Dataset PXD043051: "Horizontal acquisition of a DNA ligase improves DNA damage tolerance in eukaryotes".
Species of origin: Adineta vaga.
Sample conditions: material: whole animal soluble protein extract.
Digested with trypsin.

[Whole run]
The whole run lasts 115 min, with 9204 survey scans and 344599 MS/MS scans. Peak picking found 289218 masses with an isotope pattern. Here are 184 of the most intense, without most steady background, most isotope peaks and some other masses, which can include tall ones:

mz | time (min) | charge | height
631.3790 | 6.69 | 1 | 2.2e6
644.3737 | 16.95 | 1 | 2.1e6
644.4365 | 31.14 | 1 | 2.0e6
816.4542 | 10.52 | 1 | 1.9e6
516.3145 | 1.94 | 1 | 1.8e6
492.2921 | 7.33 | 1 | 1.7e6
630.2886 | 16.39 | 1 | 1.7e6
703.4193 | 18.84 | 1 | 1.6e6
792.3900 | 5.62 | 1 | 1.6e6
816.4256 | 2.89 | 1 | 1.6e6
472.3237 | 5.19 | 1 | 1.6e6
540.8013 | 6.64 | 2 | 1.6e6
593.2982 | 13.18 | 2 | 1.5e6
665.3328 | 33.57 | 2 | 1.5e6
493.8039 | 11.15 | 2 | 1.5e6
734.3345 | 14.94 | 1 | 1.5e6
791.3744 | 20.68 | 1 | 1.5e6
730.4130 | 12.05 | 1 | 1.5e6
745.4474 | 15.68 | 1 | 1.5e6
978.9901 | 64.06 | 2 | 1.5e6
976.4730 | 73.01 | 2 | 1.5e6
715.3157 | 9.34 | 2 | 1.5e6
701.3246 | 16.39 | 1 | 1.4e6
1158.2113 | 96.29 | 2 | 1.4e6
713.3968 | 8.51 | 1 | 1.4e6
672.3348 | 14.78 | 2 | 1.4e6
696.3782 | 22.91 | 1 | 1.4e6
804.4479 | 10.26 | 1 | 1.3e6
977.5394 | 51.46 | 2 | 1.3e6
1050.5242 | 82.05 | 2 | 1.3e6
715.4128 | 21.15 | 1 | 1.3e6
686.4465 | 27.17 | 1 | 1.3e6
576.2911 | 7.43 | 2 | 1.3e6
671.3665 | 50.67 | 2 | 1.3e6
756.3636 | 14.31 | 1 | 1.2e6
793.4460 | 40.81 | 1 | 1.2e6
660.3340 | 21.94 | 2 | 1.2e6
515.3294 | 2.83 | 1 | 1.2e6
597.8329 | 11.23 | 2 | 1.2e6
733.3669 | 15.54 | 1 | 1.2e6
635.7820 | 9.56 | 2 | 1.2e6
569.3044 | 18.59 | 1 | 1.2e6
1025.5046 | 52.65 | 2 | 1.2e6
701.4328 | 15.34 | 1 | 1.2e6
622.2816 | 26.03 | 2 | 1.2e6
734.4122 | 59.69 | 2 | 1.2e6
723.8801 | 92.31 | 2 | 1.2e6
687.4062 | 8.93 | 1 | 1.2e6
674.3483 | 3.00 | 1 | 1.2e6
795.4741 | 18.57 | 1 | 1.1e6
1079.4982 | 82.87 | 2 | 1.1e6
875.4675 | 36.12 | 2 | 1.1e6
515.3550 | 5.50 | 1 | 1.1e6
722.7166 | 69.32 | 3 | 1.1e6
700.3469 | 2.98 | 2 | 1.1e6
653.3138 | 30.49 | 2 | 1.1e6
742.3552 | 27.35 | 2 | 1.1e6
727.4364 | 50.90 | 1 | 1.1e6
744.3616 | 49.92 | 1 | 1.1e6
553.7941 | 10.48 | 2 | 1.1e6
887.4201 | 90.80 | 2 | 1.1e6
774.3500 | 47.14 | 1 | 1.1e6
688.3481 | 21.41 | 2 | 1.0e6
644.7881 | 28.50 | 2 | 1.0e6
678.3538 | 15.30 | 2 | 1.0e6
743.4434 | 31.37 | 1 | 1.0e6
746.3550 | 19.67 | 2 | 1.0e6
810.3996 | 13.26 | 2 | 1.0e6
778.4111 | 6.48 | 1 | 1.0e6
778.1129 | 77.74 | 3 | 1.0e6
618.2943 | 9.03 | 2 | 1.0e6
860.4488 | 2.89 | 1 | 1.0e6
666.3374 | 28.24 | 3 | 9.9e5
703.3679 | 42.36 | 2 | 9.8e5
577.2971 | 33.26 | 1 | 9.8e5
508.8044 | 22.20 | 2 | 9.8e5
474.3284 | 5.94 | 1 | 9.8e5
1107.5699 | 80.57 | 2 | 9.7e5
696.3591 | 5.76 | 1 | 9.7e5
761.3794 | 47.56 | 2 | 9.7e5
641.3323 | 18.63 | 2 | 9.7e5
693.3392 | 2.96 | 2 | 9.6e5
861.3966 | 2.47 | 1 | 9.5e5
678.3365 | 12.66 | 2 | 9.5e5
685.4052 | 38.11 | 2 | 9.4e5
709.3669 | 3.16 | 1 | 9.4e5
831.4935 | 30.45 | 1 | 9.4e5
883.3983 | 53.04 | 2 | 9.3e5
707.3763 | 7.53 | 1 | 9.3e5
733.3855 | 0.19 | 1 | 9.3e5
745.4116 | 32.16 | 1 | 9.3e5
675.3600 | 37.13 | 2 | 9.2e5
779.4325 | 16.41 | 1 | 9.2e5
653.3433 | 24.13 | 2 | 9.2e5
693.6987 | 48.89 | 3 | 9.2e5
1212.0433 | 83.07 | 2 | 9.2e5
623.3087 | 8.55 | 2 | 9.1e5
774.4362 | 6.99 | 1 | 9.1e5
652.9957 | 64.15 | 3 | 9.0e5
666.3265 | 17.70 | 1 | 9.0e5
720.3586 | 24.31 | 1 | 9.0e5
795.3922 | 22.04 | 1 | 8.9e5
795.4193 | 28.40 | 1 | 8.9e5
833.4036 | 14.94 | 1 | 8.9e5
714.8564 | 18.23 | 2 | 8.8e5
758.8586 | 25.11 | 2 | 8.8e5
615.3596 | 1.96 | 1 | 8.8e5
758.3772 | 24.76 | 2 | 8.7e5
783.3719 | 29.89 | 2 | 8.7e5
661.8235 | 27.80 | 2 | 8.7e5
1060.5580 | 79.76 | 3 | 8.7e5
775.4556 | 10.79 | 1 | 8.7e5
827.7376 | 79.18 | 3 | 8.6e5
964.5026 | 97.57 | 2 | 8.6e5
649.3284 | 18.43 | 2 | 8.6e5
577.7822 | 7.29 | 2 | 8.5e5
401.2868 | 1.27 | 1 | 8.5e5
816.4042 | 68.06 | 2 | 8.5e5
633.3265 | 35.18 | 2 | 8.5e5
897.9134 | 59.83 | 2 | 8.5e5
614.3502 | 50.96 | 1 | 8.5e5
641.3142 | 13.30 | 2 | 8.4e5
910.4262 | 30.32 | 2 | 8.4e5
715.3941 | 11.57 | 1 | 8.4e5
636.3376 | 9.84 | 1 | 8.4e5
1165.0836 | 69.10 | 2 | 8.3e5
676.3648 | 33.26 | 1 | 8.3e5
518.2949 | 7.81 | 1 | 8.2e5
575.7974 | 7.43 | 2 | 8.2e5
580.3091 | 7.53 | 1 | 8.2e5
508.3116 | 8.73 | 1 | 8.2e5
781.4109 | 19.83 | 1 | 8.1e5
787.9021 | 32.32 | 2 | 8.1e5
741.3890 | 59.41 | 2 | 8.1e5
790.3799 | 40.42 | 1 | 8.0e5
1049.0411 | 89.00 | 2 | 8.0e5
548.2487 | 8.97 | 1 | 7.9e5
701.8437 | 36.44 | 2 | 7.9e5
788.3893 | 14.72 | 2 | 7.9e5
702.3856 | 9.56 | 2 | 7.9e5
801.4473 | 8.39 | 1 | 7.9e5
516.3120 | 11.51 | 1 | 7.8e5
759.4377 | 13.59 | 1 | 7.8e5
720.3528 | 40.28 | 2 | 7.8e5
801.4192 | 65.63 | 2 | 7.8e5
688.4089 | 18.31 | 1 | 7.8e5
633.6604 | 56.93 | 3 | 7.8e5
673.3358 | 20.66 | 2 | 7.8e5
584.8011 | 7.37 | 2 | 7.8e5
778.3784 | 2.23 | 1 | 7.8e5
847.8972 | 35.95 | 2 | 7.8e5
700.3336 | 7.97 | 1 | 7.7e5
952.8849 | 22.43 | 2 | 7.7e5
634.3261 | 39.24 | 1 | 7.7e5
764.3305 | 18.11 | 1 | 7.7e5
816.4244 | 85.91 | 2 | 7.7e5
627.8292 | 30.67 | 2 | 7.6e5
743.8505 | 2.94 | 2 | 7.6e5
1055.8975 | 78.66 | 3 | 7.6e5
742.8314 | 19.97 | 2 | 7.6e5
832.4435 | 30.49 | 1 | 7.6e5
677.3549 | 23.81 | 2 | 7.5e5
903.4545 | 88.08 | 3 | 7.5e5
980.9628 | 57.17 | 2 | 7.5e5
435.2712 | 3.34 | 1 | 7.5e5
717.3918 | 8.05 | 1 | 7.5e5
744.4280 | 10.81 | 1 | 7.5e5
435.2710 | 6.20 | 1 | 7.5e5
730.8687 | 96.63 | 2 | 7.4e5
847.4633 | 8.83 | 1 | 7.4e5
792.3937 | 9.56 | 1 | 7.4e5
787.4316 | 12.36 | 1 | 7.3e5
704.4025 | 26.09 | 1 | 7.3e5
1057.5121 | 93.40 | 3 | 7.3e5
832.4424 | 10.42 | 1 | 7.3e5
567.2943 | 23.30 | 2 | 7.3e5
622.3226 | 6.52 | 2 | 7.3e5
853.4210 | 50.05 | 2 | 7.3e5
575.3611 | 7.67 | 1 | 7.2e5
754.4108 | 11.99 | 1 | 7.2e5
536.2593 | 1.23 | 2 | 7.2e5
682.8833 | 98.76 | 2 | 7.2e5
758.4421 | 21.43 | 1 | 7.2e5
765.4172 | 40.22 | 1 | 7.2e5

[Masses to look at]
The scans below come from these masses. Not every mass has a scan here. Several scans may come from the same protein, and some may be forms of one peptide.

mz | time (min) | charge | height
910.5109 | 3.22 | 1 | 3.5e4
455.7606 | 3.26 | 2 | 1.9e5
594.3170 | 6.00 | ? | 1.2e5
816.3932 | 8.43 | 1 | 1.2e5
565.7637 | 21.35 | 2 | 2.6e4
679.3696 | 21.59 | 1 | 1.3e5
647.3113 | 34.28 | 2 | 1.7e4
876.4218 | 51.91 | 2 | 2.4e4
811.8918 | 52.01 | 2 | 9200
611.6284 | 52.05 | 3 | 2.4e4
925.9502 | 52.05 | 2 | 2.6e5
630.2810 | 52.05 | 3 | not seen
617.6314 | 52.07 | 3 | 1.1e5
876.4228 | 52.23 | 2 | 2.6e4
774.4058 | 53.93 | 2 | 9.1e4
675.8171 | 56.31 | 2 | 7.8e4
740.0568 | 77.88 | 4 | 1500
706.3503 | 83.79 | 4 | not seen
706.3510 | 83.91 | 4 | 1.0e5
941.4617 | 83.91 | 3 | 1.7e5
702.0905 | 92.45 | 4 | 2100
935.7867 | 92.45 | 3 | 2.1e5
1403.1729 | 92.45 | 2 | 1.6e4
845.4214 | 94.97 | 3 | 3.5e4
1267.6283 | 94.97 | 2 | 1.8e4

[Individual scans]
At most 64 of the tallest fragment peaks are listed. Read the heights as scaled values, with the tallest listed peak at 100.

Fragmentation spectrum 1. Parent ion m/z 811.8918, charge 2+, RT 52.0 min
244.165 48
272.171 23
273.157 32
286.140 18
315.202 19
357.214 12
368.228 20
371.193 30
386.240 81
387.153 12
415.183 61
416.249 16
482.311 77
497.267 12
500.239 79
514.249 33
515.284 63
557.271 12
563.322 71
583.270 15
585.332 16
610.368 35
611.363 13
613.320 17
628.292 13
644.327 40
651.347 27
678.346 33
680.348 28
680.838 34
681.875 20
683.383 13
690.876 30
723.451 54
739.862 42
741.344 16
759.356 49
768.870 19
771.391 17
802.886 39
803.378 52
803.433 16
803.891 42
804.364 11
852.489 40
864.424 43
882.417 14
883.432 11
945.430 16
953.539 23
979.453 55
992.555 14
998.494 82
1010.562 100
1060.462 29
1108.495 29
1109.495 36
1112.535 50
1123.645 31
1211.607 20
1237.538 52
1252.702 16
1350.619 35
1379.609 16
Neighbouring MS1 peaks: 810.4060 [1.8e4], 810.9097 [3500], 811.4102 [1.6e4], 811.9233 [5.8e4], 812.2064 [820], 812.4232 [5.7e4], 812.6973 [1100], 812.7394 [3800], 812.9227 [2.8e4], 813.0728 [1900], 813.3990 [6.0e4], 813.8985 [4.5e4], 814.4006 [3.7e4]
Likeliest peptide: SGKLEEDWDFTAPK
Confidence: 99%
Could also be: none close
Matched peaks: y2 +PK = 244.17, y3 +A = 315.20, y4 +T = 416.25, y5 +F = 563.32, y6 +D = 678.35, y7 +W = 864.42, y8 +D = 979.45, y9 +E = 1108.50, y10 +E = 1237.54, y11 +L = 1350.62, y12 2+ +K = 739.86, b3 +SGK = 273.16, b4 +L = 386.24, b5 +E = 515.28, b6 +E = 644.33, b7 +D = 759.36, b8 +W = 945.43, b9 +D = 1060.46, b12 +FTA = 1379.61, b4-H2O = 368.23, b5-H2O = 497.27, b7-H2O = 741.34, precursor-H2O 2+ = 802.89, precursor-NH3 2+ = 803.38, y9 M+1 = 1109.50

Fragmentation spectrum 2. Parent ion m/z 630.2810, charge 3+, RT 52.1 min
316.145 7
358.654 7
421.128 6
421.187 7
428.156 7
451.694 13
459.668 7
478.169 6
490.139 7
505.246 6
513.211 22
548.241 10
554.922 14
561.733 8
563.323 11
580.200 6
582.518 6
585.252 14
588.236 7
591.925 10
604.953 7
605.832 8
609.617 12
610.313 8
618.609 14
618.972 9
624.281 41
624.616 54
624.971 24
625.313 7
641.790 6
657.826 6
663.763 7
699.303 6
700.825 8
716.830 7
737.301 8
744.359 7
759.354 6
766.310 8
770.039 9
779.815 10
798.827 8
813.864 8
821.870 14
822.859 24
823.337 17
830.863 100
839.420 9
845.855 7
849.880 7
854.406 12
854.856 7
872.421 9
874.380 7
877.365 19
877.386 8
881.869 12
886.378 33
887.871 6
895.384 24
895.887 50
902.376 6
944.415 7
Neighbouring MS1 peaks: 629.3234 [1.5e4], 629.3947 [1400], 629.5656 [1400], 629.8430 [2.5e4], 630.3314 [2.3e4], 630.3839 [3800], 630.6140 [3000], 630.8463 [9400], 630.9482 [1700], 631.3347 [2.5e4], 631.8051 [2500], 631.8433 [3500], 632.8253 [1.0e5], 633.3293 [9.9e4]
Likeliest peptide: VESGKLEEDWDFTAPK and a calcium ion in place of two protons (+37.947 Da), position not fixed by the fragments
Confidence: 90%
Could also be: none close
Matched peaks: y5 = 563.32, y6 2+ +D[Cation:Ca] = 358.65, y7 +W = 902.38, y7 2+ = 451.69, y14 2+ = 830.86, y15 2+ +E = 895.38, b3 +VES = 316.15, b8 = 872.42, b11 2+ +DWD[Cation:Ca] = 663.76, b12 2+ +F = 737.30, b14 2+ +TA = 823.34, y14-H2O 2+ = 821.87, y15-H2O 2+ = 886.38, precursor-H2O 3+ = 624.28, precursor-NH3 3+ = 624.62, y15 2+ M+1 = 895.89

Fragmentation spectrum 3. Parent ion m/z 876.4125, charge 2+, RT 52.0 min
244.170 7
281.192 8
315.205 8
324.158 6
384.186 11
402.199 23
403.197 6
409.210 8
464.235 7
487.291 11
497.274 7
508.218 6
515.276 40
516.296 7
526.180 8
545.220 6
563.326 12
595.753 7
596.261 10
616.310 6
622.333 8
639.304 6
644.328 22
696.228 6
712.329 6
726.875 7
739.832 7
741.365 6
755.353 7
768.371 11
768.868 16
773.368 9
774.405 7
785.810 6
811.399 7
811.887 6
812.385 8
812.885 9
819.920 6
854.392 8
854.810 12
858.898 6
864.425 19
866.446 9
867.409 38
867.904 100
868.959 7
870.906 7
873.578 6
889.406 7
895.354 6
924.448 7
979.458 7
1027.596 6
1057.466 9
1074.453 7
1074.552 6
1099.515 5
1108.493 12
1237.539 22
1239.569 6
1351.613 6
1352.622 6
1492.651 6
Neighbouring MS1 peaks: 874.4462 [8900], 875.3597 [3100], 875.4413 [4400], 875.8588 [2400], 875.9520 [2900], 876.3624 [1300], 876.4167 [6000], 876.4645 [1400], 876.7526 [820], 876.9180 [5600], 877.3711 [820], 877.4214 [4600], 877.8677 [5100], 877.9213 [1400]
Relative to scan 1, this peptide measures about 129.04 Da heavier. Recurring here: scan 1's y2, y3, y5, y7, y8, y9 and y10. Moved by the same mass: scan 1's b3 to 402.20 (b4 here), b4 to 515.28 (b5 here), b5 to 644.33 (b6 here), b6 to 773.37 (b7 here).
Likeliest peptide: ESGKLEEDWDFTAPK
Confidence: 99%
Could also be: none close
Matched peaks: y2 +PK = 244.17, y3 +A = 315.21, y5 +FT = 563.33, y7 +WD = 864.43, y8 +D = 979.46, y9 +E = 1108.49, y10 +E = 1237.54, y13 2+ +GKL = 768.37, y14 2+ +S = 811.89, b4 = 402.20, b5 +L = 515.28, b6 +E = 644.33, b7 +E = 773.37, b4-H2O = 384.19, b5-H2O = 497.27, b7-H2O = 755.35, b9-NH3 = 1057.47, a5 = 487.29, precursor-H2O 2+ = 867.41, precursor-NH3 2+ = 867.90, y13 2+ M+1 = 768.87, y14 2+ M+1 = 812.39, y14 2+ M+2 = 812.89

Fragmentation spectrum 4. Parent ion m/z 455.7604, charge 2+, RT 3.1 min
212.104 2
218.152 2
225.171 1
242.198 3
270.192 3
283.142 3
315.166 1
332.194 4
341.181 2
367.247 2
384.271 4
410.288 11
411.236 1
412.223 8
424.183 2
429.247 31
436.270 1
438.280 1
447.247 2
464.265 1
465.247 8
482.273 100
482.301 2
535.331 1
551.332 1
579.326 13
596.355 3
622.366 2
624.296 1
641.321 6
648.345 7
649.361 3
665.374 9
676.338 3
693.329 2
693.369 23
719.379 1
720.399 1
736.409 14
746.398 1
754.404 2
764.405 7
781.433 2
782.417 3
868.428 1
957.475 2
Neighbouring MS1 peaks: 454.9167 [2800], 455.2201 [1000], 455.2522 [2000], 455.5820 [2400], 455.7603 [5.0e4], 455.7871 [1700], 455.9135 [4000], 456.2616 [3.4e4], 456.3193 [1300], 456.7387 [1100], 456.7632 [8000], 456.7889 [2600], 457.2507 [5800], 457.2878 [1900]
Likeliest peptide: RIPDPNAK
Confidence: 99%
Could also be: none close
Matched peaks: y2 +AK = 218.15, y3 +N = 332.19, y4 +P = 429.25, y6 +PD = 641.32, y7 +I = 754.40, b2 +RI = 270.19, b3 +P = 367.25, b4 +D = 482.27, b5 +P = 579.33, b6 +N = 693.37, b7 +A = 764.41, y3-NH3 = 315.17, y4-H2O = 411.24, y4-NH3 = 412.22, y6-NH3 = 624.30, y7-H2O = 736.41, b4-H2O = 464.27, b4-NH3 = 465.25, b6-NH3 = 676.34, b7-H2O = 746.40, a2 = 242.20, a5 = 551.33, a6 = 665.37, precursor-NH3 2+ = 447.25, internal PN = 212.10, internal PNA = 283.14, internal PDPN = 424.18

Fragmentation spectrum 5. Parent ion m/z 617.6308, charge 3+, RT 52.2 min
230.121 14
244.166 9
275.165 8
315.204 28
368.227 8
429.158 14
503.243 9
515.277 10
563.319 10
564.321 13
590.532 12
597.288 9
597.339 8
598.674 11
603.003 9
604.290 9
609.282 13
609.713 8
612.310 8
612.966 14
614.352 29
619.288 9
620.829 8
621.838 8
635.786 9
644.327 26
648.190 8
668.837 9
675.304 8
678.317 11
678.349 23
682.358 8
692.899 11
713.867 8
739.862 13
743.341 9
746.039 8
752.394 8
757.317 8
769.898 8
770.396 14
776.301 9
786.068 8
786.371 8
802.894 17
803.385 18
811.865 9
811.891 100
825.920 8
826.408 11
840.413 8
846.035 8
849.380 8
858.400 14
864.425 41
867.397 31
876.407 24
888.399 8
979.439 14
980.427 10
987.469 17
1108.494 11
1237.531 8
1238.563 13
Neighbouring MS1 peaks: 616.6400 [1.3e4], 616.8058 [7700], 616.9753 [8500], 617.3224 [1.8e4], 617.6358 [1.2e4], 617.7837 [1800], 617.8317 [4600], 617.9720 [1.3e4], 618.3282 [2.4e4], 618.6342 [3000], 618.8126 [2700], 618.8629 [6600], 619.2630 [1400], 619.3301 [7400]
Compared with scan 2, this peptide measures about 37.95 Da lighter. The peaks in common include scan 2's y5. Shifted by that mass, divided by the ion's charge: scan 2's y7 to 864.43, y14 2+ to 811.89, y15 2+ to 876.41.
Likeliest peptide: VESGKLEEDWDFTAPK
Confidence: 99%
Could also be: none close
Matched peaks: y2 +PK = 244.17, y3 +A = 315.20, y5 +FT = 563.32, y6 +D = 678.35, y7 +W = 864.43, y9 +ED = 1108.49, y10 +E = 1237.53, y12 2+ +KL = 739.86, y14 2+ +SG = 811.89, y15 2+ +E = 876.41, b6 = 614.35, b9 +EED = 987.47, y14-NH3 2+ = 803.39, y15-H2O 2+ = 867.40, b11-H2O 2+ = 635.79

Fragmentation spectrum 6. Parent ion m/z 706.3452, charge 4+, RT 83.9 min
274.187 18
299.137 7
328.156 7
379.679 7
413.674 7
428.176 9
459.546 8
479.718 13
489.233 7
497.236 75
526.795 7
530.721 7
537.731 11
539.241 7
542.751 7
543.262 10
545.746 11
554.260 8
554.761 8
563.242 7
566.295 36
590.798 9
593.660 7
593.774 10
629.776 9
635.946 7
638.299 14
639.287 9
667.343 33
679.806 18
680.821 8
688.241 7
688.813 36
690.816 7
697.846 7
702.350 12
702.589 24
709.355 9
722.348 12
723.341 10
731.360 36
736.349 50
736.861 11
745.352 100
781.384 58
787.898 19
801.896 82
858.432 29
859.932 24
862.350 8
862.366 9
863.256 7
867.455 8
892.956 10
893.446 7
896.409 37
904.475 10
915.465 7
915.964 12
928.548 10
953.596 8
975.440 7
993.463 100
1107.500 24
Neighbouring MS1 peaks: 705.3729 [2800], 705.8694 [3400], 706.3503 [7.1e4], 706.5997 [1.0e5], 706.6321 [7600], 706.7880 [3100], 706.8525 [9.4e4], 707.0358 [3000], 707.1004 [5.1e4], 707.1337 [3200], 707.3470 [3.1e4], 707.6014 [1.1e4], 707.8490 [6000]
Likeliest peptide: C[Carbamidomethyl]KDDELTHLYTLILNPDNTYEVR
Confidence: 99%
Could also be: none close
Matched peaks: y2 +VR = 274.19, y4 +YE = 566.30, y5 +T = 667.34, y6 +N = 781.38, y7 +D = 896.41, y8 +P = 993.46, y8 2+ = 497.24, y9 +N = 1107.50, y9 2+ = 554.26, b7 = 862.37, b10 2+ +HLY = 638.30, b11 2+ +T = 688.81, b11 3+ = 459.55, b12 2+ +L = 745.35, b13 2+ +I = 801.90, b14 2+ +L = 858.43, b15 2+ +N = 915.47, y8-H2O = 975.44, y9-NH3 2+ = 545.75, b10-NH3 2+ = 629.78, b11-H2O 2+ = 679.81, b12-H2O 2+ = 736.35, internal PDNT = 428.18, y9 2+ M+1 = 554.76, b15 2+ M+1 = 915.96

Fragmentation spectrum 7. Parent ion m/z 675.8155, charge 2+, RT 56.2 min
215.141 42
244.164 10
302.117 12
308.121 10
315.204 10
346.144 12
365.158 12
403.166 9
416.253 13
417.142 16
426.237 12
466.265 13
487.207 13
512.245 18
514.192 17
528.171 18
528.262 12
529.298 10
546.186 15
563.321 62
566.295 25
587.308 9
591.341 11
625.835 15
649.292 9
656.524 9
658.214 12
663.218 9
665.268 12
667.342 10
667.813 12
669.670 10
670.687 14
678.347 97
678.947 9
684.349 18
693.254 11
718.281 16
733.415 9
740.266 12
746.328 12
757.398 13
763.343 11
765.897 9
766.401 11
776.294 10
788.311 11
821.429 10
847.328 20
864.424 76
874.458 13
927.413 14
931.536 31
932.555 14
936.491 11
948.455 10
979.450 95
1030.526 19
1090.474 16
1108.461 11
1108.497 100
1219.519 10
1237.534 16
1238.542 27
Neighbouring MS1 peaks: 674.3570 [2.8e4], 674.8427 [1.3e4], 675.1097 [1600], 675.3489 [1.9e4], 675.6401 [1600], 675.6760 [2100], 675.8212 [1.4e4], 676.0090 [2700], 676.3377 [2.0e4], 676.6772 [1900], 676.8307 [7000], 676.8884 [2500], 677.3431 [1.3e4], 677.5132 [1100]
Compared with scan 1, the neutral mass is about 272.15 Da lighter. Recurring here: that scan's y3, y4, y5, y6, y7, y8, y9 and y10. Moved by the same mass: scan 1's b7 to 487.21 (b4 here), b9 to 788.31 (b6 here).
Likeliest peptide: LEEDWDFTAPK
Confidence: 99%
Could also be: none close
Matched peaks: y2 +PK = 244.16, y3 +A = 315.20, y4 +T = 416.25, y5 +F = 563.32, y6 +D = 678.35, y7 +W = 864.42, y8 +D = 979.45, y9 +E = 1108.50, y10 +E = 1237.53, b4 = 487.21, b6 +WD = 788.31, y9-H2O = 1090.47, y10-H2O = 1219.52, a2 = 215.14, internal DWD = 417.14, internal EDWD = 546.19

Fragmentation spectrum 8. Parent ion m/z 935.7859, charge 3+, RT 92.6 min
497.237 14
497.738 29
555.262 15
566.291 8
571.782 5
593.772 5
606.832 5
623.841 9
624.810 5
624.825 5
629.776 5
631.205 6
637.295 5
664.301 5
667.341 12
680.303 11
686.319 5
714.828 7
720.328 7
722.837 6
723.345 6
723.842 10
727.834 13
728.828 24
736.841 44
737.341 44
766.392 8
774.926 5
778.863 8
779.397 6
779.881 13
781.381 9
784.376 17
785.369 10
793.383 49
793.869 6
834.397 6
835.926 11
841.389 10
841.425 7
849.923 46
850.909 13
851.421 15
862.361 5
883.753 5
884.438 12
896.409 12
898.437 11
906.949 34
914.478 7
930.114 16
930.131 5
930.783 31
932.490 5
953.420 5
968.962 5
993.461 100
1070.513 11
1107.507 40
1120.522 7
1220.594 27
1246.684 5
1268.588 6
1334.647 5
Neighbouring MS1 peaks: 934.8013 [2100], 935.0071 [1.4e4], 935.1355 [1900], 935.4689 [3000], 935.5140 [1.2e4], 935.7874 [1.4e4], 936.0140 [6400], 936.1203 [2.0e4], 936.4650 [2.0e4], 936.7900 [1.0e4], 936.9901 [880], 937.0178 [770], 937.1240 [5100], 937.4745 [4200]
Compared with scan 6, the neutral mass is about 17.02 Da lighter. Recurring here: scan 6's y4, y5, y6, y7, y8, y8 2+ and y9. Moved by the same mass, divided by the ion's charge: that scan's b10 2+ to 629.78, b11 2+ to 680.30, b12 2+ to 736.84, b13 2+ to 793.38, b14 2+ to 849.92.
Likeliest peptide: C[Pyro-carbamidomethyl]KDDELTHLYTLILNPDNTYEVR
Confidence: 70%
Could also be: none close
Matched peaks: y4 = 566.29, y5 +T = 667.34, y6 +N = 781.38, y7 +D = 896.41, y8 +P = 993.46, y8 2+ = 497.24, y9 +N = 1107.51, y10 +L = 1220.59, b5 = 631.21, b10 2+ = 629.78, b11 2+ +T = 680.30, b12 2+ +L = 736.84, b13 2+ +I = 793.38, b14 2+ +L = 849.92, b15 2+ +N = 906.95, b19 2+ = 1120.52, b12-H2O 2+ = 727.83, b13-H2O 2+ = 784.38, b14-NH3 2+ = 841.43, b15-NH3 2+ = 898.44, precursor-NH3 3+ = 930.11, b12 2+ M+1 = 737.34

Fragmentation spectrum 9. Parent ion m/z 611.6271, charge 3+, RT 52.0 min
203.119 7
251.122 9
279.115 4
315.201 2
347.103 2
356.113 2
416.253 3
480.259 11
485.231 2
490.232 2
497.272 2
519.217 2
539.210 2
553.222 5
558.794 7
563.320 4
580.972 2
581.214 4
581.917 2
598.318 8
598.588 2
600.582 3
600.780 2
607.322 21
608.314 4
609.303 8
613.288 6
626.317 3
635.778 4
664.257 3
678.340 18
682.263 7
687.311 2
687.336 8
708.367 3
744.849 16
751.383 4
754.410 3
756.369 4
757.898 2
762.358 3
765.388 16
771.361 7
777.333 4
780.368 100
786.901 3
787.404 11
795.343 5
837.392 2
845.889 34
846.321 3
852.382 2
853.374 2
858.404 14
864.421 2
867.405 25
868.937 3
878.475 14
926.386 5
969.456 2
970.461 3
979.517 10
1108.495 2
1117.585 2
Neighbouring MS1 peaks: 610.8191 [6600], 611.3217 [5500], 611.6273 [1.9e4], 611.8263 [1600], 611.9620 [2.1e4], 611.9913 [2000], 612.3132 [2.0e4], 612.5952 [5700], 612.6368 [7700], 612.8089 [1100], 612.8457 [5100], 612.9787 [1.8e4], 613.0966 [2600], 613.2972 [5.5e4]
Likeliest peptide: VES[Dehydrated]GKLEEDWDFTAPK
Confidence: 35%
Could also be: VE[Dehydrated]SGKLEEDWDFTAPK (25%); VESGKLE[Dehydrated]EDWDFTAPK (25%)
Matched peaks for the first candidate: y3 +APK = 315.20, y4 +T = 416.25, y5 +F = 563.32, y6 +D = 678.34, y7 +W = 864.42, y8 2+ +D = 490.23, y9 +E = 1108.50, y15 2+ = 867.41, b9 = 969.46, b9 2+ = 485.23, b11 2+ +WD = 635.78, y15-H2O 2+ = 858.40, b7-NH3 = 708.37, b8-NH3 = 837.39

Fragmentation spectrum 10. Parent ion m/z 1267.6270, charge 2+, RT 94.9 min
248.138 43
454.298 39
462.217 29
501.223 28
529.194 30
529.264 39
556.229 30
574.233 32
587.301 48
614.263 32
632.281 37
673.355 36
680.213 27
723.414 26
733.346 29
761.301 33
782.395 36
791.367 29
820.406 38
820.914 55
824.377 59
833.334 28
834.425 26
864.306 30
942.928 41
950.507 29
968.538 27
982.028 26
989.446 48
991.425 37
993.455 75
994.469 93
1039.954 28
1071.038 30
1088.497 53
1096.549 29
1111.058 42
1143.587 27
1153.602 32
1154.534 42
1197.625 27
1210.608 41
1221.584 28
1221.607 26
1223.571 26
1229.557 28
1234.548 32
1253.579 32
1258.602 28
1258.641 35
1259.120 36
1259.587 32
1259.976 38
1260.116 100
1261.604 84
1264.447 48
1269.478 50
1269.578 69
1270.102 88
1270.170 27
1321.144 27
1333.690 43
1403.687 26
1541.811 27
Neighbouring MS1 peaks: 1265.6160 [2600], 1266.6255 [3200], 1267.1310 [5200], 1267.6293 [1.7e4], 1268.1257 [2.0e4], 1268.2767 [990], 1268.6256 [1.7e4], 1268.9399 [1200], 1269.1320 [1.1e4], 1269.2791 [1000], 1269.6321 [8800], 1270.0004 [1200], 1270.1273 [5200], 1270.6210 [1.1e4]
Likeliest peptide: DDELTHLYTLILNPDNTYEVR
Confidence: 90%
Could also be: none close
Matched peaks: y8 = 993.46, y11 +ILN = 1333.69, b5 = 574.23, b7 +HL = 824.38, b9 +YT = 1088.50, b13 = 1541.81, y19-H2O 2+ = 1143.59, b5-H2O = 556.23, precursor-H2O 2+ = 1258.60, precursor-NH3 2+ = 1259.12

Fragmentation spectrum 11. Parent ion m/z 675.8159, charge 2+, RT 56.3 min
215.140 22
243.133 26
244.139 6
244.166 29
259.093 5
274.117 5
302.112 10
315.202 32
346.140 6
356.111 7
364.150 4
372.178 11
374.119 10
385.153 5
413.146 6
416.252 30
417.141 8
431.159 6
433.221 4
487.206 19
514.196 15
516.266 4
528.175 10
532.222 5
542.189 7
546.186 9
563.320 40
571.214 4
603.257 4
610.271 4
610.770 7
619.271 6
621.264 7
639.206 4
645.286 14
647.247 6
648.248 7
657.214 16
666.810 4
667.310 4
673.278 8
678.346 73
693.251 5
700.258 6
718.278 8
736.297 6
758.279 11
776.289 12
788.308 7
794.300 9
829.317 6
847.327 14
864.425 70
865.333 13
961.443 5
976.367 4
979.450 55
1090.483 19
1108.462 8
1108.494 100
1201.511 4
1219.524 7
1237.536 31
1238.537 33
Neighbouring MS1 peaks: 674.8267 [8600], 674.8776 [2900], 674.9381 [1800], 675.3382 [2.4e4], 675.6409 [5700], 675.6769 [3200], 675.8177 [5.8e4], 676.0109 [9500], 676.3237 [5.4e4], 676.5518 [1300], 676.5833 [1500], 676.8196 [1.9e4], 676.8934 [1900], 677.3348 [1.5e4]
The same precursor as scan 7 and at about the same time. The peaks in common include that scan's y3, y4, y5, y6, y7, y8, y9 and y10.
Likeliest peptide: LEEDWDFTAPK
Confidence: 99%
Could also be: none close
Matched peaks: y2 +PK = 244.17, y3 +A = 315.20, y4 +T = 416.25, y5 +F = 563.32, y6 +D = 678.35, y7 +W = 864.43, y8 +D = 979.45, y9 +E = 1108.49, y10 +E = 1237.54, y10 2+ = 619.27, b2 +LE = 243.13, b3 +E = 372.18, b4 +D = 487.21, b5 +W = 673.28, b6 +D = 788.31, y8-H2O = 961.44, y9-H2O = 1090.48, y10-H2O = 1219.52, y10-H2O 2+ = 610.27, a2 = 215.14, a5 = 645.29, precursor-H2O 2+ = 666.81, internal EE = 259.09, internal DW-CO = 274.12, internal DW = 302.11, internal DFT-H2O = 346.14, internal EED-H2O = 356.11, internal DFT = 364.15, internal EED = 374.12, internal EDW-H2O = 413.15, internal DWD = 417.14, internal EDW = 431.16, internal EDWD = 546.19, precursor-H2O 2+ M+1 = 667.31, y10 M+1 = 1238.54

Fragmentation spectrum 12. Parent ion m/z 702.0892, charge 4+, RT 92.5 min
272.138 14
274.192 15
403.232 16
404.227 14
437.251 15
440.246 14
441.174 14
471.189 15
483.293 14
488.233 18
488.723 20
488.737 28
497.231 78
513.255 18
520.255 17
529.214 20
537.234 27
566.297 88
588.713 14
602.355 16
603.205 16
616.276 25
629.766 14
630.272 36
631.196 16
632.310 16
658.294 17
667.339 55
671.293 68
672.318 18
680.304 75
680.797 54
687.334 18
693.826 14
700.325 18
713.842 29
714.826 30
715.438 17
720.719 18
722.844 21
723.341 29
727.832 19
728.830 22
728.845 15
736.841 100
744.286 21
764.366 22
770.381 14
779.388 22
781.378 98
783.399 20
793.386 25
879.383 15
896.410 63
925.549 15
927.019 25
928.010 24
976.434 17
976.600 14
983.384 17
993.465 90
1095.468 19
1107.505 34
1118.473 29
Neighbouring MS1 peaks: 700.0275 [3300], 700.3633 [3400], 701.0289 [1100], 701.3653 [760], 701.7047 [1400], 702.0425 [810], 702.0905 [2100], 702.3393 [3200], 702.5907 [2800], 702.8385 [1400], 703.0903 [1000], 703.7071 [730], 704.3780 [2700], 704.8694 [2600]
Relative to scan 6, this peptide measures about 17.02 Da lighter. The peaks in common include that scan's y2, y4, y5, y6, y7, y8, y8 2+ and y9. Shifted by that mass, divided by the ion's charge: scan 6's b11 2+ to 680.30, b12 2+ to 736.84, b13 2+ to 793.39.
Likeliest peptide: C[Pyro-carbamidomethyl]KDDELTHLYTLILNPDNTYEVR
Confidence: 70%
Could also be: none close
Matched peaks: y2 +VR = 274.19, y3 +E = 403.23, y4 +Y = 566.30, y5 +T = 667.34, y6 +N = 781.38, y7 +D = 896.41, y8 +P = 993.47, y8 2+ = 497.23, y9 +N = 1107.51, b5 = 631.20, b6 +L = 744.29, b9 +THL = 1095.47, b10 2+ +Y = 629.77, b11 2+ +T = 680.30, b12 2+ +L = 736.84, b13 2+ +I = 793.39, y6-NH3 = 764.37, y7-NH3 = 879.38, y8-NH3 = 976.43, y8-H2O 2+ = 488.23, y8-NH3 2+ = 488.72, b11-H2O 2+ = 671.29, b12-H2O 2+ = 727.83, a5 = 603.21, internal NPDN = 441.17

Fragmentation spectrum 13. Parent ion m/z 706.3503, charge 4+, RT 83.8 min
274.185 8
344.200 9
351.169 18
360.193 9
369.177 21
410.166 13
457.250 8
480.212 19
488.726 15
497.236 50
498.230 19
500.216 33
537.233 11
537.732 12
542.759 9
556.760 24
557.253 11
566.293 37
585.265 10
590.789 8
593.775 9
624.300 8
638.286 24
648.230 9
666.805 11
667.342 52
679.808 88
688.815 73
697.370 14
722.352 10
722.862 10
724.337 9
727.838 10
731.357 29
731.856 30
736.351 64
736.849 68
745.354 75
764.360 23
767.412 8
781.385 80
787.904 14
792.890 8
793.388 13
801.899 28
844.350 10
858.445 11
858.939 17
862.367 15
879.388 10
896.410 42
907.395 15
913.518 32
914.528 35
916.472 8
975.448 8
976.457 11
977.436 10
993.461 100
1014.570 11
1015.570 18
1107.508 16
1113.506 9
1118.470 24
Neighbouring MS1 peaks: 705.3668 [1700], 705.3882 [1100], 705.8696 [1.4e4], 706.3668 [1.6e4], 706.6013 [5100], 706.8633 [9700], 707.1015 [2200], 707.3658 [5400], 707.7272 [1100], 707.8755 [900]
Same precursor as scan 6 and at about the same time. Recurring here: scan 6's y2, y4, y5, y6, y7, y8, y8 2+ and y9.
Likeliest peptide: C[Carbamidomethyl]KDDELTHLYTLILNPDNTYEVR
Confidence: 99%
Could also be: none close
Matched peaks: y2 +VR = 274.19, y4 +YE = 566.29, y5 +T = 667.34, y6 +N = 781.39, y7 +D = 896.41, y8 +P = 993.46, y8 2+ = 497.24, y9 +N = 1107.51, b5 = 648.23, b7 +LT = 862.37, b8 2+ +H = 500.22, b9 2+ +L = 556.76, b10 2+ +Y = 638.29, b11 2+ +T = 688.82, b12 2+ +L = 745.35, b13 2+ +I = 801.90, b14 2+ +L = 858.45, y6-NH3 = 764.36, y7-NH3 = 879.39, y8-H2O = 975.45, y8-NH3 2+ = 488.73, b7-H2O = 844.35, b11-H2O 2+ = 679.81, b12-H2O 2+ = 736.35, b12-NH3 2+ = 736.85, b13-H2O 2+ = 792.89, b13-NH3 2+ = 793.39, b14 2+ M+1 = 858.94

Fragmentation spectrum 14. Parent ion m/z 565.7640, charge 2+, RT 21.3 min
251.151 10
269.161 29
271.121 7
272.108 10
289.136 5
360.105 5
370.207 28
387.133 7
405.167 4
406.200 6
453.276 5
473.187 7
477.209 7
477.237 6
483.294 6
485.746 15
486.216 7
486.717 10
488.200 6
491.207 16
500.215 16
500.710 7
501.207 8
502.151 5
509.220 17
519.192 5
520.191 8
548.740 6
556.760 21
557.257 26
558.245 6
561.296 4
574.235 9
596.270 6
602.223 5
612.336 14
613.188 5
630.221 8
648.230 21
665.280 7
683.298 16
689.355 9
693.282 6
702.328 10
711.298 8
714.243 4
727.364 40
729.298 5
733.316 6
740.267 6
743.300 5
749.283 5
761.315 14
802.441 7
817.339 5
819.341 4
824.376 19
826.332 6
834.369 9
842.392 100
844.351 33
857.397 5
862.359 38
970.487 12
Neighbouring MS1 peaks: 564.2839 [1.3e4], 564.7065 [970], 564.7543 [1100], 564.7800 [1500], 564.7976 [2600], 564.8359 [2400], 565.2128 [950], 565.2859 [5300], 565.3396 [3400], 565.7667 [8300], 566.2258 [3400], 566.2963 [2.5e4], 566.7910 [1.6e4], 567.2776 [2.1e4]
Compared with scan 13, this peptide measures about 1691.86 Da lighter. The peaks in common include that scan's b5, b7 and b8 2+.
Likeliest peptide: C[Carbamidomethyl]KDDELTHL
Confidence: 99%
Could also be: none close
Matched peaks: y2 +HL = 269.16, y3 +T = 370.21, y4 +L = 483.29, y5 +E = 612.34, y6 +D = 727.36, y7 +D = 842.39, y8 +K = 970.49, y8 2+ = 485.75, b2 +C[Carbamidomethyl]K = 289.14, b4 +DD = 519.19, b5 +E = 648.23, b6 +L = 761.32, b7 +T = 862.36, b8 2+ +H = 500.22, y2-H2O = 251.15, y7-H2O = 824.38, y8-NH3 2+ = 477.24, b2-H2O = 271.12, b2-NH3 = 272.11, b3-NH3 = 387.13, b5-H2O = 630.22, b6-H2O = 743.30, b7-H2O = 844.35, b8-H2O 2+ = 491.21, a6 = 733.32, a7 = 834.37, precursor-H2O 2+ = 556.76, internal DDE = 360.11, internal DDEL = 473.19, internal KDDE = 488.20, precursor-H2O 2+ M+1 = 557.26

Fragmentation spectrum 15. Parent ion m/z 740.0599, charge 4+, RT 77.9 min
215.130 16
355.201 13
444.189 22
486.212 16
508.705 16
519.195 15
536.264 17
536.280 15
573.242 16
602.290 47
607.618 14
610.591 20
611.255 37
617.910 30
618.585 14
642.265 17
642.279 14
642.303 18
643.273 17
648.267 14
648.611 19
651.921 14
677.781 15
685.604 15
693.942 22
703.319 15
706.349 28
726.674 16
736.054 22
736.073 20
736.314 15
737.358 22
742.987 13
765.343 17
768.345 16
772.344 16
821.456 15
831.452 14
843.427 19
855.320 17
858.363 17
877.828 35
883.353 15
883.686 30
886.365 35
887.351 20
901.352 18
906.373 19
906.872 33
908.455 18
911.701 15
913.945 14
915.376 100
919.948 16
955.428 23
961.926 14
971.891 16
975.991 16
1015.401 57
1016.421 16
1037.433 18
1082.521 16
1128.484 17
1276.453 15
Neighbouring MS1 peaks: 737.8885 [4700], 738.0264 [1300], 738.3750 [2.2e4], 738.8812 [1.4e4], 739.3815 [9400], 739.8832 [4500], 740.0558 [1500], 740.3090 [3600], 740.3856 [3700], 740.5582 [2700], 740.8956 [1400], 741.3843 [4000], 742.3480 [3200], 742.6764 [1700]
Likeliest peptide: KPEDWDDEIDGTWEPPMIDNPEYK plus a calcium ion in place of two protons (+37.947 Da), site not determined
Confidence: 40%
Could also be: none close
Matched peaks: y4 = 536.26, y6 +DN = 765.34, y10 2+ = 602.29, y15 2+ = 915.38, b3 +KPE = 355.20, b7 = 886.37, b8 +E = 1015.40, b9 +I = 1128.48, b14 2+ = 877.83, y15-H2O 2+ = 906.37, y15-NH3 2+ = 906.87, a7 = 858.36

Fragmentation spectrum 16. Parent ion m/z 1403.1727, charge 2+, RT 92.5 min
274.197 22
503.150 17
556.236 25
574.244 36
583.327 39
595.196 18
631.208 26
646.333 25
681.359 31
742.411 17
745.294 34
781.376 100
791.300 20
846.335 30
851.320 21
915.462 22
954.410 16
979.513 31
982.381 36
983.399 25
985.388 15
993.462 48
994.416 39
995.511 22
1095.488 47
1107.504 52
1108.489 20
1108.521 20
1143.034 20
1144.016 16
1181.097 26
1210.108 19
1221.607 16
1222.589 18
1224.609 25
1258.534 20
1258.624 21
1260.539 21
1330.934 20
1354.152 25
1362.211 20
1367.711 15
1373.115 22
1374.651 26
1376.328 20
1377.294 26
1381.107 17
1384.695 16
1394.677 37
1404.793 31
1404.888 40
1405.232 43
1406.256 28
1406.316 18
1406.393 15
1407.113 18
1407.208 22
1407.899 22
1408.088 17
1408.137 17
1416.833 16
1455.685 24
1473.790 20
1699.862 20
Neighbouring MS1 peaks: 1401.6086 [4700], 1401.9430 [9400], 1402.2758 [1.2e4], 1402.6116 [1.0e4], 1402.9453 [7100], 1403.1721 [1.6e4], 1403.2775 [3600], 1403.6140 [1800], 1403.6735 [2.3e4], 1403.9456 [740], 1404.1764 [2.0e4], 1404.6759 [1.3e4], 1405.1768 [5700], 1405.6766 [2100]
Likeliest peptide: C[Pyro-carbamidomethyl]KDDELTHLYTLILNPDNTYEVR
Confidence: 40%
Could also be: none close
Matched peaks: y6 = 781.38, y8 +PD = 993.46, y9 +N = 1107.50, y20 2+ = 1210.11, b5 = 631.21, b8 +LTH = 982.38, b9 +L = 1095.49, b10 +Y = 1258.53, y21-H2O 2+ = 1258.62, precursor-NH3 2+ = 1394.68

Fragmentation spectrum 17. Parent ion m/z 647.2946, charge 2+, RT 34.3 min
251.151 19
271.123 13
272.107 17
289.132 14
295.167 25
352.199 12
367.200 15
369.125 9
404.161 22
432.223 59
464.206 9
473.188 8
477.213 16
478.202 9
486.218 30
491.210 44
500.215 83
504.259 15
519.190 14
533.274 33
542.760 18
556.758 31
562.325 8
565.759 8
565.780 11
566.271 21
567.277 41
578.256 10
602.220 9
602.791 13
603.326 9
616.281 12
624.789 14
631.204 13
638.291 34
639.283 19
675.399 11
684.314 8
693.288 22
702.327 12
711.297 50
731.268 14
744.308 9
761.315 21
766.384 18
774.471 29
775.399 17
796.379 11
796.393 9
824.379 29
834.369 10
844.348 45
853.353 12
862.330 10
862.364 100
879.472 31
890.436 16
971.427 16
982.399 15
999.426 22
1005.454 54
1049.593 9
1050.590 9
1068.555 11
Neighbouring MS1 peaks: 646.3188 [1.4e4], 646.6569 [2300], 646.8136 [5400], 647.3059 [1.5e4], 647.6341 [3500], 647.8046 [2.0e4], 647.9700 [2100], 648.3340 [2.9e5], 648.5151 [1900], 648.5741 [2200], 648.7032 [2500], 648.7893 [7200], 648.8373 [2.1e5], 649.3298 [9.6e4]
Compared with scan 14, the neutral mass is about 163.06 Da heavier. Recurring here: scan 14's b2, b4, b6, b7 and b8 2+. Shifted by that mass: that scan's y2 to 432.22 (y3 here), y3 to 533.27 (y4 here), y5 to 775.40 (y6 here), y6 to 890.44 (y7 here), y7 to 1005.45 (y8 here).
Likeliest peptide: C[Carbamidomethyl]KDDELTHLY
Confidence: 99%
Could also be: none close
Matched peaks: y2 +LY = 295.17, y3 +H = 432.22, y4 +T = 533.27, y6 +EL = 775.40, y7 +D = 890.44, y8 +D = 1005.45, y9 2+ +K = 567.28, b2 +C[Carbamidomethyl]K = 289.13, b3 +D = 404.16, b4 +D = 519.19, b6 +EL = 761.32, b7 +T = 862.36, b8 +H = 999.43, b8 2+ = 500.22, b9 2+ +L = 556.76, b2-H2O = 271.12, b2-NH3 = 272.11, b5-NH3 = 631.20, b7-H2O = 844.35, b8-NH3 = 982.40, b8-H2O 2+ = 491.21, a7 = 834.37, a8 = 971.43, precursor-H2O 2+ = 638.29, internal HL = 251.15, internal LTH = 352.20, internal DDEL = 473.19

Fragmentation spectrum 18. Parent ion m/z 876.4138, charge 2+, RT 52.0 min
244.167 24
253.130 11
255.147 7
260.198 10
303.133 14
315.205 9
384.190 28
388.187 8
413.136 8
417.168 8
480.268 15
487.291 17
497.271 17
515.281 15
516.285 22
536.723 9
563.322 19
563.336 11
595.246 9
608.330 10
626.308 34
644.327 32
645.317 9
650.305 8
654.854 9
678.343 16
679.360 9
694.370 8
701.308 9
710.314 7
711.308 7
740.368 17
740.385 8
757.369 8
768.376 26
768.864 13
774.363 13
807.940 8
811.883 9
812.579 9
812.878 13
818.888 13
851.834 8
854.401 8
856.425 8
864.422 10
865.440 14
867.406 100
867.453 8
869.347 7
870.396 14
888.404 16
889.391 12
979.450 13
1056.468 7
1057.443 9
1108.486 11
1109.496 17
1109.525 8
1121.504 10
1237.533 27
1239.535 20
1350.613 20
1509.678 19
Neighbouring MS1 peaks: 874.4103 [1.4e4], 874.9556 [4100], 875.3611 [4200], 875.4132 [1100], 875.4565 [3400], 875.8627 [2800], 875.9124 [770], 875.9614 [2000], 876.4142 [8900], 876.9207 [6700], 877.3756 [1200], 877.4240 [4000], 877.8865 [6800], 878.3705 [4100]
Same precursor as scan 3 and at about the same time. Shared peaks include scan 3's y3, y5, y7, y8, y9, y10, y13 2+ and y14 2+.
Likeliest peptide: ESGKLEEDWDFTAPK
Confidence: 99%
Could also be: none close
Matched peaks: y2 +PK = 244.17, y3 +A = 315.21, y5 +FT = 563.32, y6 +D = 678.34, y7 +W = 864.42, y8 +D = 979.45, y9 +E = 1108.49, y10 +E = 1237.53, y11 +L = 1350.61, y13 2+ +GK = 768.38, y14 2+ +S = 811.88, b5 = 515.28, b6 +E = 644.33, b8 +ED = 888.40, b10 2+ +WD = 595.25, b4-H2O = 384.19, b5-H2O = 497.27, b6-H2O = 626.31, b8-H2O = 870.40, b9-H2O = 1056.47, b9-NH3 = 1057.44, b12-H2O 2+ = 710.31, precursor-H2O 2+ = 867.41

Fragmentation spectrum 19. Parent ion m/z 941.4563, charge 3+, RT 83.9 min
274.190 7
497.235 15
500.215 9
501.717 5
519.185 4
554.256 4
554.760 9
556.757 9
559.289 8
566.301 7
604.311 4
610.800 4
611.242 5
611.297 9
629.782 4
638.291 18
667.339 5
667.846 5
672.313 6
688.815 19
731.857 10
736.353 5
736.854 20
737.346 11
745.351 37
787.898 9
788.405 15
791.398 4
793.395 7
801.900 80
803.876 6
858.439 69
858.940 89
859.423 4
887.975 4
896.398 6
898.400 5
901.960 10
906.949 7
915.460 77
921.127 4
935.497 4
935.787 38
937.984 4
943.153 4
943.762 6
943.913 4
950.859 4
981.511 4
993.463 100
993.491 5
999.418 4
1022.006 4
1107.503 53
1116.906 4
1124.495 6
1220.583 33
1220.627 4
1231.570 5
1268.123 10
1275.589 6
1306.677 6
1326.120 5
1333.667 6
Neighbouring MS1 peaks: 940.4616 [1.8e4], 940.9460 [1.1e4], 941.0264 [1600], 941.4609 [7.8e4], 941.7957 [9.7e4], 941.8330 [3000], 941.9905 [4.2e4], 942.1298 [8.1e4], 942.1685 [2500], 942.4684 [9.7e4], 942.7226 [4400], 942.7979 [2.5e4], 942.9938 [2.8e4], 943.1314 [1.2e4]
Same neutral mass as scan 6, at another charge and at about the same time. Shared peaks include that scan's y2, y4, y5, y7, y8, y8 2+, y9 and y9 2+.
Likeliest peptide: C[Carbamidomethyl]KDDELTHLYTLILNPDNTYEVR
Confidence: 99%
Could also be: none close
Matched peaks: y2 +VR = 274.19, y4 +YE = 566.30, y5 +T = 667.34, y7 +DN = 896.40, y8 +P = 993.46, y8 2+ = 497.24, y9 +N = 1107.50, y9 2+ = 554.26, y10 +L = 1220.58, y10 2+ = 610.80, y11 +I = 1333.67, b4 = 519.19, b8 = 999.42, b8 2+ = 500.22, b9 2+ +L = 556.76, b10 +Y = 1275.59, b10 2+ = 638.29, b11 2+ +T = 688.82, b12 2+ +L = 745.35, b13 2+ +I = 801.90, b14 2+ +L = 858.44, b15 2+ +N = 915.46, b10-NH3 2+ = 629.78, b12-H2O 2+ = 736.35, b12-NH3 2+ = 736.85, b13-NH3 2+ = 793.40, b15-NH3 2+ = 906.95, precursor-NH3 3+ = 935.79, b14 2+ M+1 = 858.94

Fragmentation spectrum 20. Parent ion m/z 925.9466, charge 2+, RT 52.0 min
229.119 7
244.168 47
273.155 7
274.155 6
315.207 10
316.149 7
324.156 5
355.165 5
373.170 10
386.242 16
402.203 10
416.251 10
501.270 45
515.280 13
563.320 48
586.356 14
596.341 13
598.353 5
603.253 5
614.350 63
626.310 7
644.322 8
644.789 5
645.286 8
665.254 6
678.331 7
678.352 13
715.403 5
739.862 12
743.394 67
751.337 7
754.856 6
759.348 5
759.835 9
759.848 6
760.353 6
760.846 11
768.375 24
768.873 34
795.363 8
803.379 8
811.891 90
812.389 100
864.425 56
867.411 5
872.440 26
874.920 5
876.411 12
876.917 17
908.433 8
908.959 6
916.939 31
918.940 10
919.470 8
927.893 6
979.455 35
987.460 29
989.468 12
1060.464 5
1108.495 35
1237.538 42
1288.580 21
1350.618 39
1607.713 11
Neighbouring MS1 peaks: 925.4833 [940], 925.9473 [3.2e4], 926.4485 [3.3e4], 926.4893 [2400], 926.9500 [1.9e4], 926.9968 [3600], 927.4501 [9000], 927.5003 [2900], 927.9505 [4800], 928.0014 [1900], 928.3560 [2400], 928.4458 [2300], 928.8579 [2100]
Same neutral mass as scan 5, in a different charge state and at about the same time. The peaks in common include scan 5's y5, y6, y7, y9, y10, y12 2+, y14 2+ and y15 2+.
Likeliest peptide: VESGKLEEDWDFTAPK
Confidence: 99%
Could also be: none close
Matched peaks: y2 +PK = 244.17, y3 +A = 315.21, y4 +T = 416.25, y5 +F = 563.32, y6 +D = 678.35, y7 +W = 864.43, y8 +D = 979.46, y9 +E = 1108.50, y10 +E = 1237.54, y11 +L = 1350.62, y12 2+ +K = 739.86, y13 2+ +G = 768.38, y14 2+ +S = 811.89, y15 2+ +E = 876.41, b2 +VE = 229.12, b3 +S = 316.15, b4 +G = 373.17, b5 +K = 501.27, b6 +L = 614.35, b7 +E = 743.39, b8 +E = 872.44, b9 +D = 987.46, b11 +WD = 1288.58, b11 2+ = 644.79, b14 +FTA = 1607.71, y14-NH3 2+ = 803.38, y15-H2O 2+ = 867.41, b4-H2O = 355.17, b6-H2O = 596.34, b13-H2O 2+ = 759.84, b14-H2O 2+ = 795.36, a6 = 586.36, a7 = 715.40, precursor-H2O 2+ = 916.94, internal SGK = 273.16, internal SGKL = 386.24, b11 2+ M+1 = 645.29, y13 2+ M+1 = 768.87, y14 2+ M+1 = 812.39, y15 2+ M+1 = 876.92

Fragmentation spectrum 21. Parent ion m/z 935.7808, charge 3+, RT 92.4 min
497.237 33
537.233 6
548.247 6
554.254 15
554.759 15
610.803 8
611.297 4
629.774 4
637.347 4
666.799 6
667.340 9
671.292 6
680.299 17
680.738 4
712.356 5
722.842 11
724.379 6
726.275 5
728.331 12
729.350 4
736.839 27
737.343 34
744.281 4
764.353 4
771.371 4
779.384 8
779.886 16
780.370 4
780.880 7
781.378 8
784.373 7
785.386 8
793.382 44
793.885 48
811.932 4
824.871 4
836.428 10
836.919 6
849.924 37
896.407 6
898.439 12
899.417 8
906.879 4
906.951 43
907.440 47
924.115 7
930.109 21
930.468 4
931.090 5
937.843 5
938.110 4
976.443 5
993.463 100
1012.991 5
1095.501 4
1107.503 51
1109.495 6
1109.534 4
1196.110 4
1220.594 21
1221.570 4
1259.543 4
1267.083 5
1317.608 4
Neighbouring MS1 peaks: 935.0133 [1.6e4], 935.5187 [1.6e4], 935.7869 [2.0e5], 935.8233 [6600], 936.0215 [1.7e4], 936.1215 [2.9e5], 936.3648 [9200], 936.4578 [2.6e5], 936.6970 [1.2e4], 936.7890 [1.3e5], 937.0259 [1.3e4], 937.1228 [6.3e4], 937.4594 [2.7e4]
Compared with scan 19, this peptide measures about 17.03 Da lighter. Recurring here: scan 19's y5, y7, y8, y8 2+, y9, y9 2+, y10 and y10 2+. Shifted by that mass, divided by the ion's charge: scan 19's b9 2+ to 548.25, b10 2+ to 629.77, b11 2+ to 680.30, b12 2+ to 736.84, b13 2+ to 793.38.
Likeliest peptide: C[Pyro-carbamidomethyl]KDDELTHLYTLILNPDNTYEVR
Confidence: 65%
Could also be: none close
Matched peaks: y5 = 667.34, y6 +N = 781.38, y7 +D = 896.41, y8 +P = 993.46, y8 2+ = 497.24, y9 +N = 1107.50, y9 2+ = 554.25, y10 +L = 1220.59, y10 2+ = 610.80, b6 = 744.28, b9 2+ +THL = 548.25, b10 2+ +Y = 629.77, b11 2+ +T = 680.30, b12 2+ +L = 736.84, b13 2+ +I = 793.38, b14 2+ +L = 849.92, b15 2+ +N = 906.95, b17 2+ +PD = 1012.99, y6-NH3 = 764.35, y8-NH3 = 976.44, b6-H2O = 726.28, b11-H2O 2+ = 671.29, b12-NH3 2+ = 728.33, b13-H2O 2+ = 784.37, b15-NH3 2+ = 898.44, precursor-NH3 3+ = 930.11, y9 2+ M+1 = 554.76, b12 2+ M+1 = 737.34, b13 2+ M+1 = 793.89

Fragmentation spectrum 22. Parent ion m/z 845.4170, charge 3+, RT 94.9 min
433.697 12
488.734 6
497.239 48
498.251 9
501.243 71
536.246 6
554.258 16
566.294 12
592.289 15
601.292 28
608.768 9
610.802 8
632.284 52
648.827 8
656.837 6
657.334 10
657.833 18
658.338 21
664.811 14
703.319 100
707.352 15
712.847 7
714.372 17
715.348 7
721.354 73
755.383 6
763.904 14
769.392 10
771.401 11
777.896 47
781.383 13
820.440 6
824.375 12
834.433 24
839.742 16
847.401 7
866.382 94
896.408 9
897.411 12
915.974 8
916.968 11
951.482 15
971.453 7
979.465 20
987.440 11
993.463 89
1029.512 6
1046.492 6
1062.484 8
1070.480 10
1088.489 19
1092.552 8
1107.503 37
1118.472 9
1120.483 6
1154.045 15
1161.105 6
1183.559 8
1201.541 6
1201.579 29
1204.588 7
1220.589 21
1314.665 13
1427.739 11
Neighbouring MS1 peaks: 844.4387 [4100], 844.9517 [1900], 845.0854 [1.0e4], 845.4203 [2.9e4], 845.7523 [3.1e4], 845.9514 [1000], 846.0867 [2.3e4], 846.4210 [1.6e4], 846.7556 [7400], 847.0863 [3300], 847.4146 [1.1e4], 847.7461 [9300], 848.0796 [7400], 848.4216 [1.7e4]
The same neutral mass as scan 10, in a different charge state and at about the same time. Recurring here: that scan's b7, b9 and y8.
Likeliest peptide: DDELTHLYTLILNPDNTYEVR
Confidence: 99%
Could also be: none close
Matched peaks: y4 = 566.29, y6 +NT = 781.38, y7 +D = 896.41, y8 +P = 993.46, y8 2+ = 497.24, y9 +N = 1107.50, y9 2+ = 554.26, y10 +L = 1220.59, y10 2+ = 610.80, b7 = 824.38, b8 +Y = 987.44, b9 +T = 1088.49, b10 +L = 1201.58, b10 2+ = 601.29, b11 +I = 1314.67, b11 2+ = 657.83, b12 +L = 1427.74, b12 2+ = 714.37, b13 2+ +N = 771.40, y11-H2O 2+ = 658.34, b9-H2O = 1070.48, b10-H2O = 1183.56, b10-H2O 2+ = 592.29, b11-H2O 2+ = 648.83, precursor-NH3 3+ = 839.74
Likely co-fragmented peptide: LLSQDYNHLLDELLYAMPNDR (3+), giving y4 = 501.24, y5 = 632.28, y6 = 703.32, y7 = 866.38, b8 = 971.45, y8 = 979.47, y9 = 1092.55

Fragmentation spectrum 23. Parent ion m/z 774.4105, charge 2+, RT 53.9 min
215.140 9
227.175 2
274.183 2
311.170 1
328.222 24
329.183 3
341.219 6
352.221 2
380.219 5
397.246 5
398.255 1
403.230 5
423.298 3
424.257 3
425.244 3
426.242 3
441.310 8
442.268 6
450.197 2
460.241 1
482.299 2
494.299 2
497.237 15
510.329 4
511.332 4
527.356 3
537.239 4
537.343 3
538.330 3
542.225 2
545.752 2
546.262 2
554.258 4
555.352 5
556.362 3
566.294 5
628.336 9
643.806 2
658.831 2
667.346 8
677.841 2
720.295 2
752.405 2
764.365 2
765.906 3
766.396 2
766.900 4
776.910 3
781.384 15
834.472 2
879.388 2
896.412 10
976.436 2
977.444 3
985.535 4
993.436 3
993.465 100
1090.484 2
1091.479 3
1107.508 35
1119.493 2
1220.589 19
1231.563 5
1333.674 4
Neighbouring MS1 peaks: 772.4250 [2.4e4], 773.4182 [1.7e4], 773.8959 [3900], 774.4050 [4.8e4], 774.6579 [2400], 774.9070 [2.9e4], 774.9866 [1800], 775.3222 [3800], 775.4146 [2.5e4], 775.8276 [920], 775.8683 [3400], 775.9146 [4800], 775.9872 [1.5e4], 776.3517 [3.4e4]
Relative to scan 22, this peptide measures about 986.42 Da lighter. Recurring here: that scan's y4, y6, y7, y8, y8 2+, y9, y9 2+ and y10. Moved by the same mass: scan 22's b12 to 441.31 (b4 here).
Likeliest peptide: TLILNPDNTYEVR
Confidence: 99%
Could also be: none close
Matched peaks: y3 +EVR = 403.23, y4 +Y = 566.29, y5 +T = 667.35, y6 +N = 781.38, y7 +D = 896.41, y8 +P = 993.47, y8 2+ = 497.24, y9 +N = 1107.51, y9 2+ = 554.26, y10 +L = 1220.59, y11 +I = 1333.67, b2 +TL = 215.14, b3 +I = 328.22, b4 +L = 441.31, b5 +N = 555.35, y6-NH3 = 764.37, y7-NH3 = 879.39, y8-NH3 = 976.44, y9-NH3 = 1090.48, y11-NH3 2+ = 658.83, b4-H2O = 423.30, b5-H2O = 537.34, b5-NH3 = 538.33, a5 = 527.36, internal LI = 227.18, internal ILN = 341.22

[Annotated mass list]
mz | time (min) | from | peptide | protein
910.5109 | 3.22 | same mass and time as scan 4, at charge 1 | RIPDPNAK | Calreticulin (A0A816GCT8)
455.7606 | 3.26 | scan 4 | RIPDPNAK | Calreticulin (A0A816GCT8)
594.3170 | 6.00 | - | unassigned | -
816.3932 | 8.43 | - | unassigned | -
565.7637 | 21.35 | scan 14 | C[Carbamidomethyl]KDDELTHL | Calreticulin (A0A816GCT8)
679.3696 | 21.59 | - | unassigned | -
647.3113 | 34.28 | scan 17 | C[Carbamidomethyl]KDDELTHLY | Calreticulin (A0A816GCT8)
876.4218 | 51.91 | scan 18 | ESGKLEEDWDFTAPK | Calreticulin (A0A816GCT8)
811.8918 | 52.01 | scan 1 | SGKLEEDWDFTAPK | Calreticulin (A0A816GCT8)
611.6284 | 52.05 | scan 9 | VES[Dehydrated]GKLEEDWDFTAPK (site uncertain) | Calreticulin (A0A816GCT8)
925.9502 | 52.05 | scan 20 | VESGKLEEDWDFTAPK | Calreticulin (A0A816GCT8)
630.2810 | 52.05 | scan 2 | VESGKLEEDWDFTAPK with a calcium ion in place of two protons (+37.947 Da) (unlocalised) | Calreticulin (A0A816GCT8)
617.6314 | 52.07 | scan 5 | VESGKLEEDWDFTAPK | Calreticulin (A0A816GCT8)
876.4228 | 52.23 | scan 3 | ESGKLEEDWDFTAPK | Calreticulin (A0A816GCT8)
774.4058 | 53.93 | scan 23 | TLILNPDNTYEVR | Calreticulin (A0A816GCT8)
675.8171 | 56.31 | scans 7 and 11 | LEEDWDFTAPK | Calreticulin (A0A816GCT8)
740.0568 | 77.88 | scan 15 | KPEDWDDEIDGTWEPPMIDNPEYK with a calcium ion in place of two protons (+37.947 Da) (unlocalised) (only a guess) | Calreticulin (A0A816GCT8), if the peptide is right
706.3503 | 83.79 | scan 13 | C[Carbamidomethyl]KDDELTHLYTLILNPDNTYEVR | Calreticulin (A0A816GCT8)
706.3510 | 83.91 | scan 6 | C[Carbamidomethyl]KDDELTHLYTLILNPDNTYEVR | Calreticulin (A0A816GCT8)
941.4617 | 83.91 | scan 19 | C[Carbamidomethyl]KDDELTHLYTLILNPDNTYEVR | Calreticulin (A0A816GCT8)
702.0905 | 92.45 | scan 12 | C[Pyro-carbamidomethyl]KDDELTHLYTLILNPDNTYEVR (uncertain) | Calreticulin (A0A816GCT8), if the peptide is right
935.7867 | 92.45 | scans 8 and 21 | C[Pyro-carbamidomethyl]KDDELTHLYTLILNPDNTYEVR (uncertain) | Calreticulin (A0A816GCT8), if the peptide is right
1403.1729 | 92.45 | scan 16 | C[Pyro-carbamidomethyl]KDDELTHLYTLILNPDNTYEVR (only a guess) | Calreticulin (A0A816GCT8), if the peptide is right
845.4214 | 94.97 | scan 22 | DDELTHLYTLILNPDNTYEVR | Calreticulin (A0A816GCT8)
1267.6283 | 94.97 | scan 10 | DDELTHLYTLILNPDNTYEVR | Calreticulin (A0A816GCT8)

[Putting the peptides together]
- Scans 1, 2, 3, 4, 5, 6, 7, 9, 10, 11, 13, 14, 17, 18, 19, 20, 22 and 23: 10 peptides of Calreticulin (XAT740_LOCUS58979, A0A816GCT8, Adineta ricciae). These scans cover residues 162-184 and 190-213 of its 403 residues. Scans 8, 12, 15, 16 and 21 may belong here too.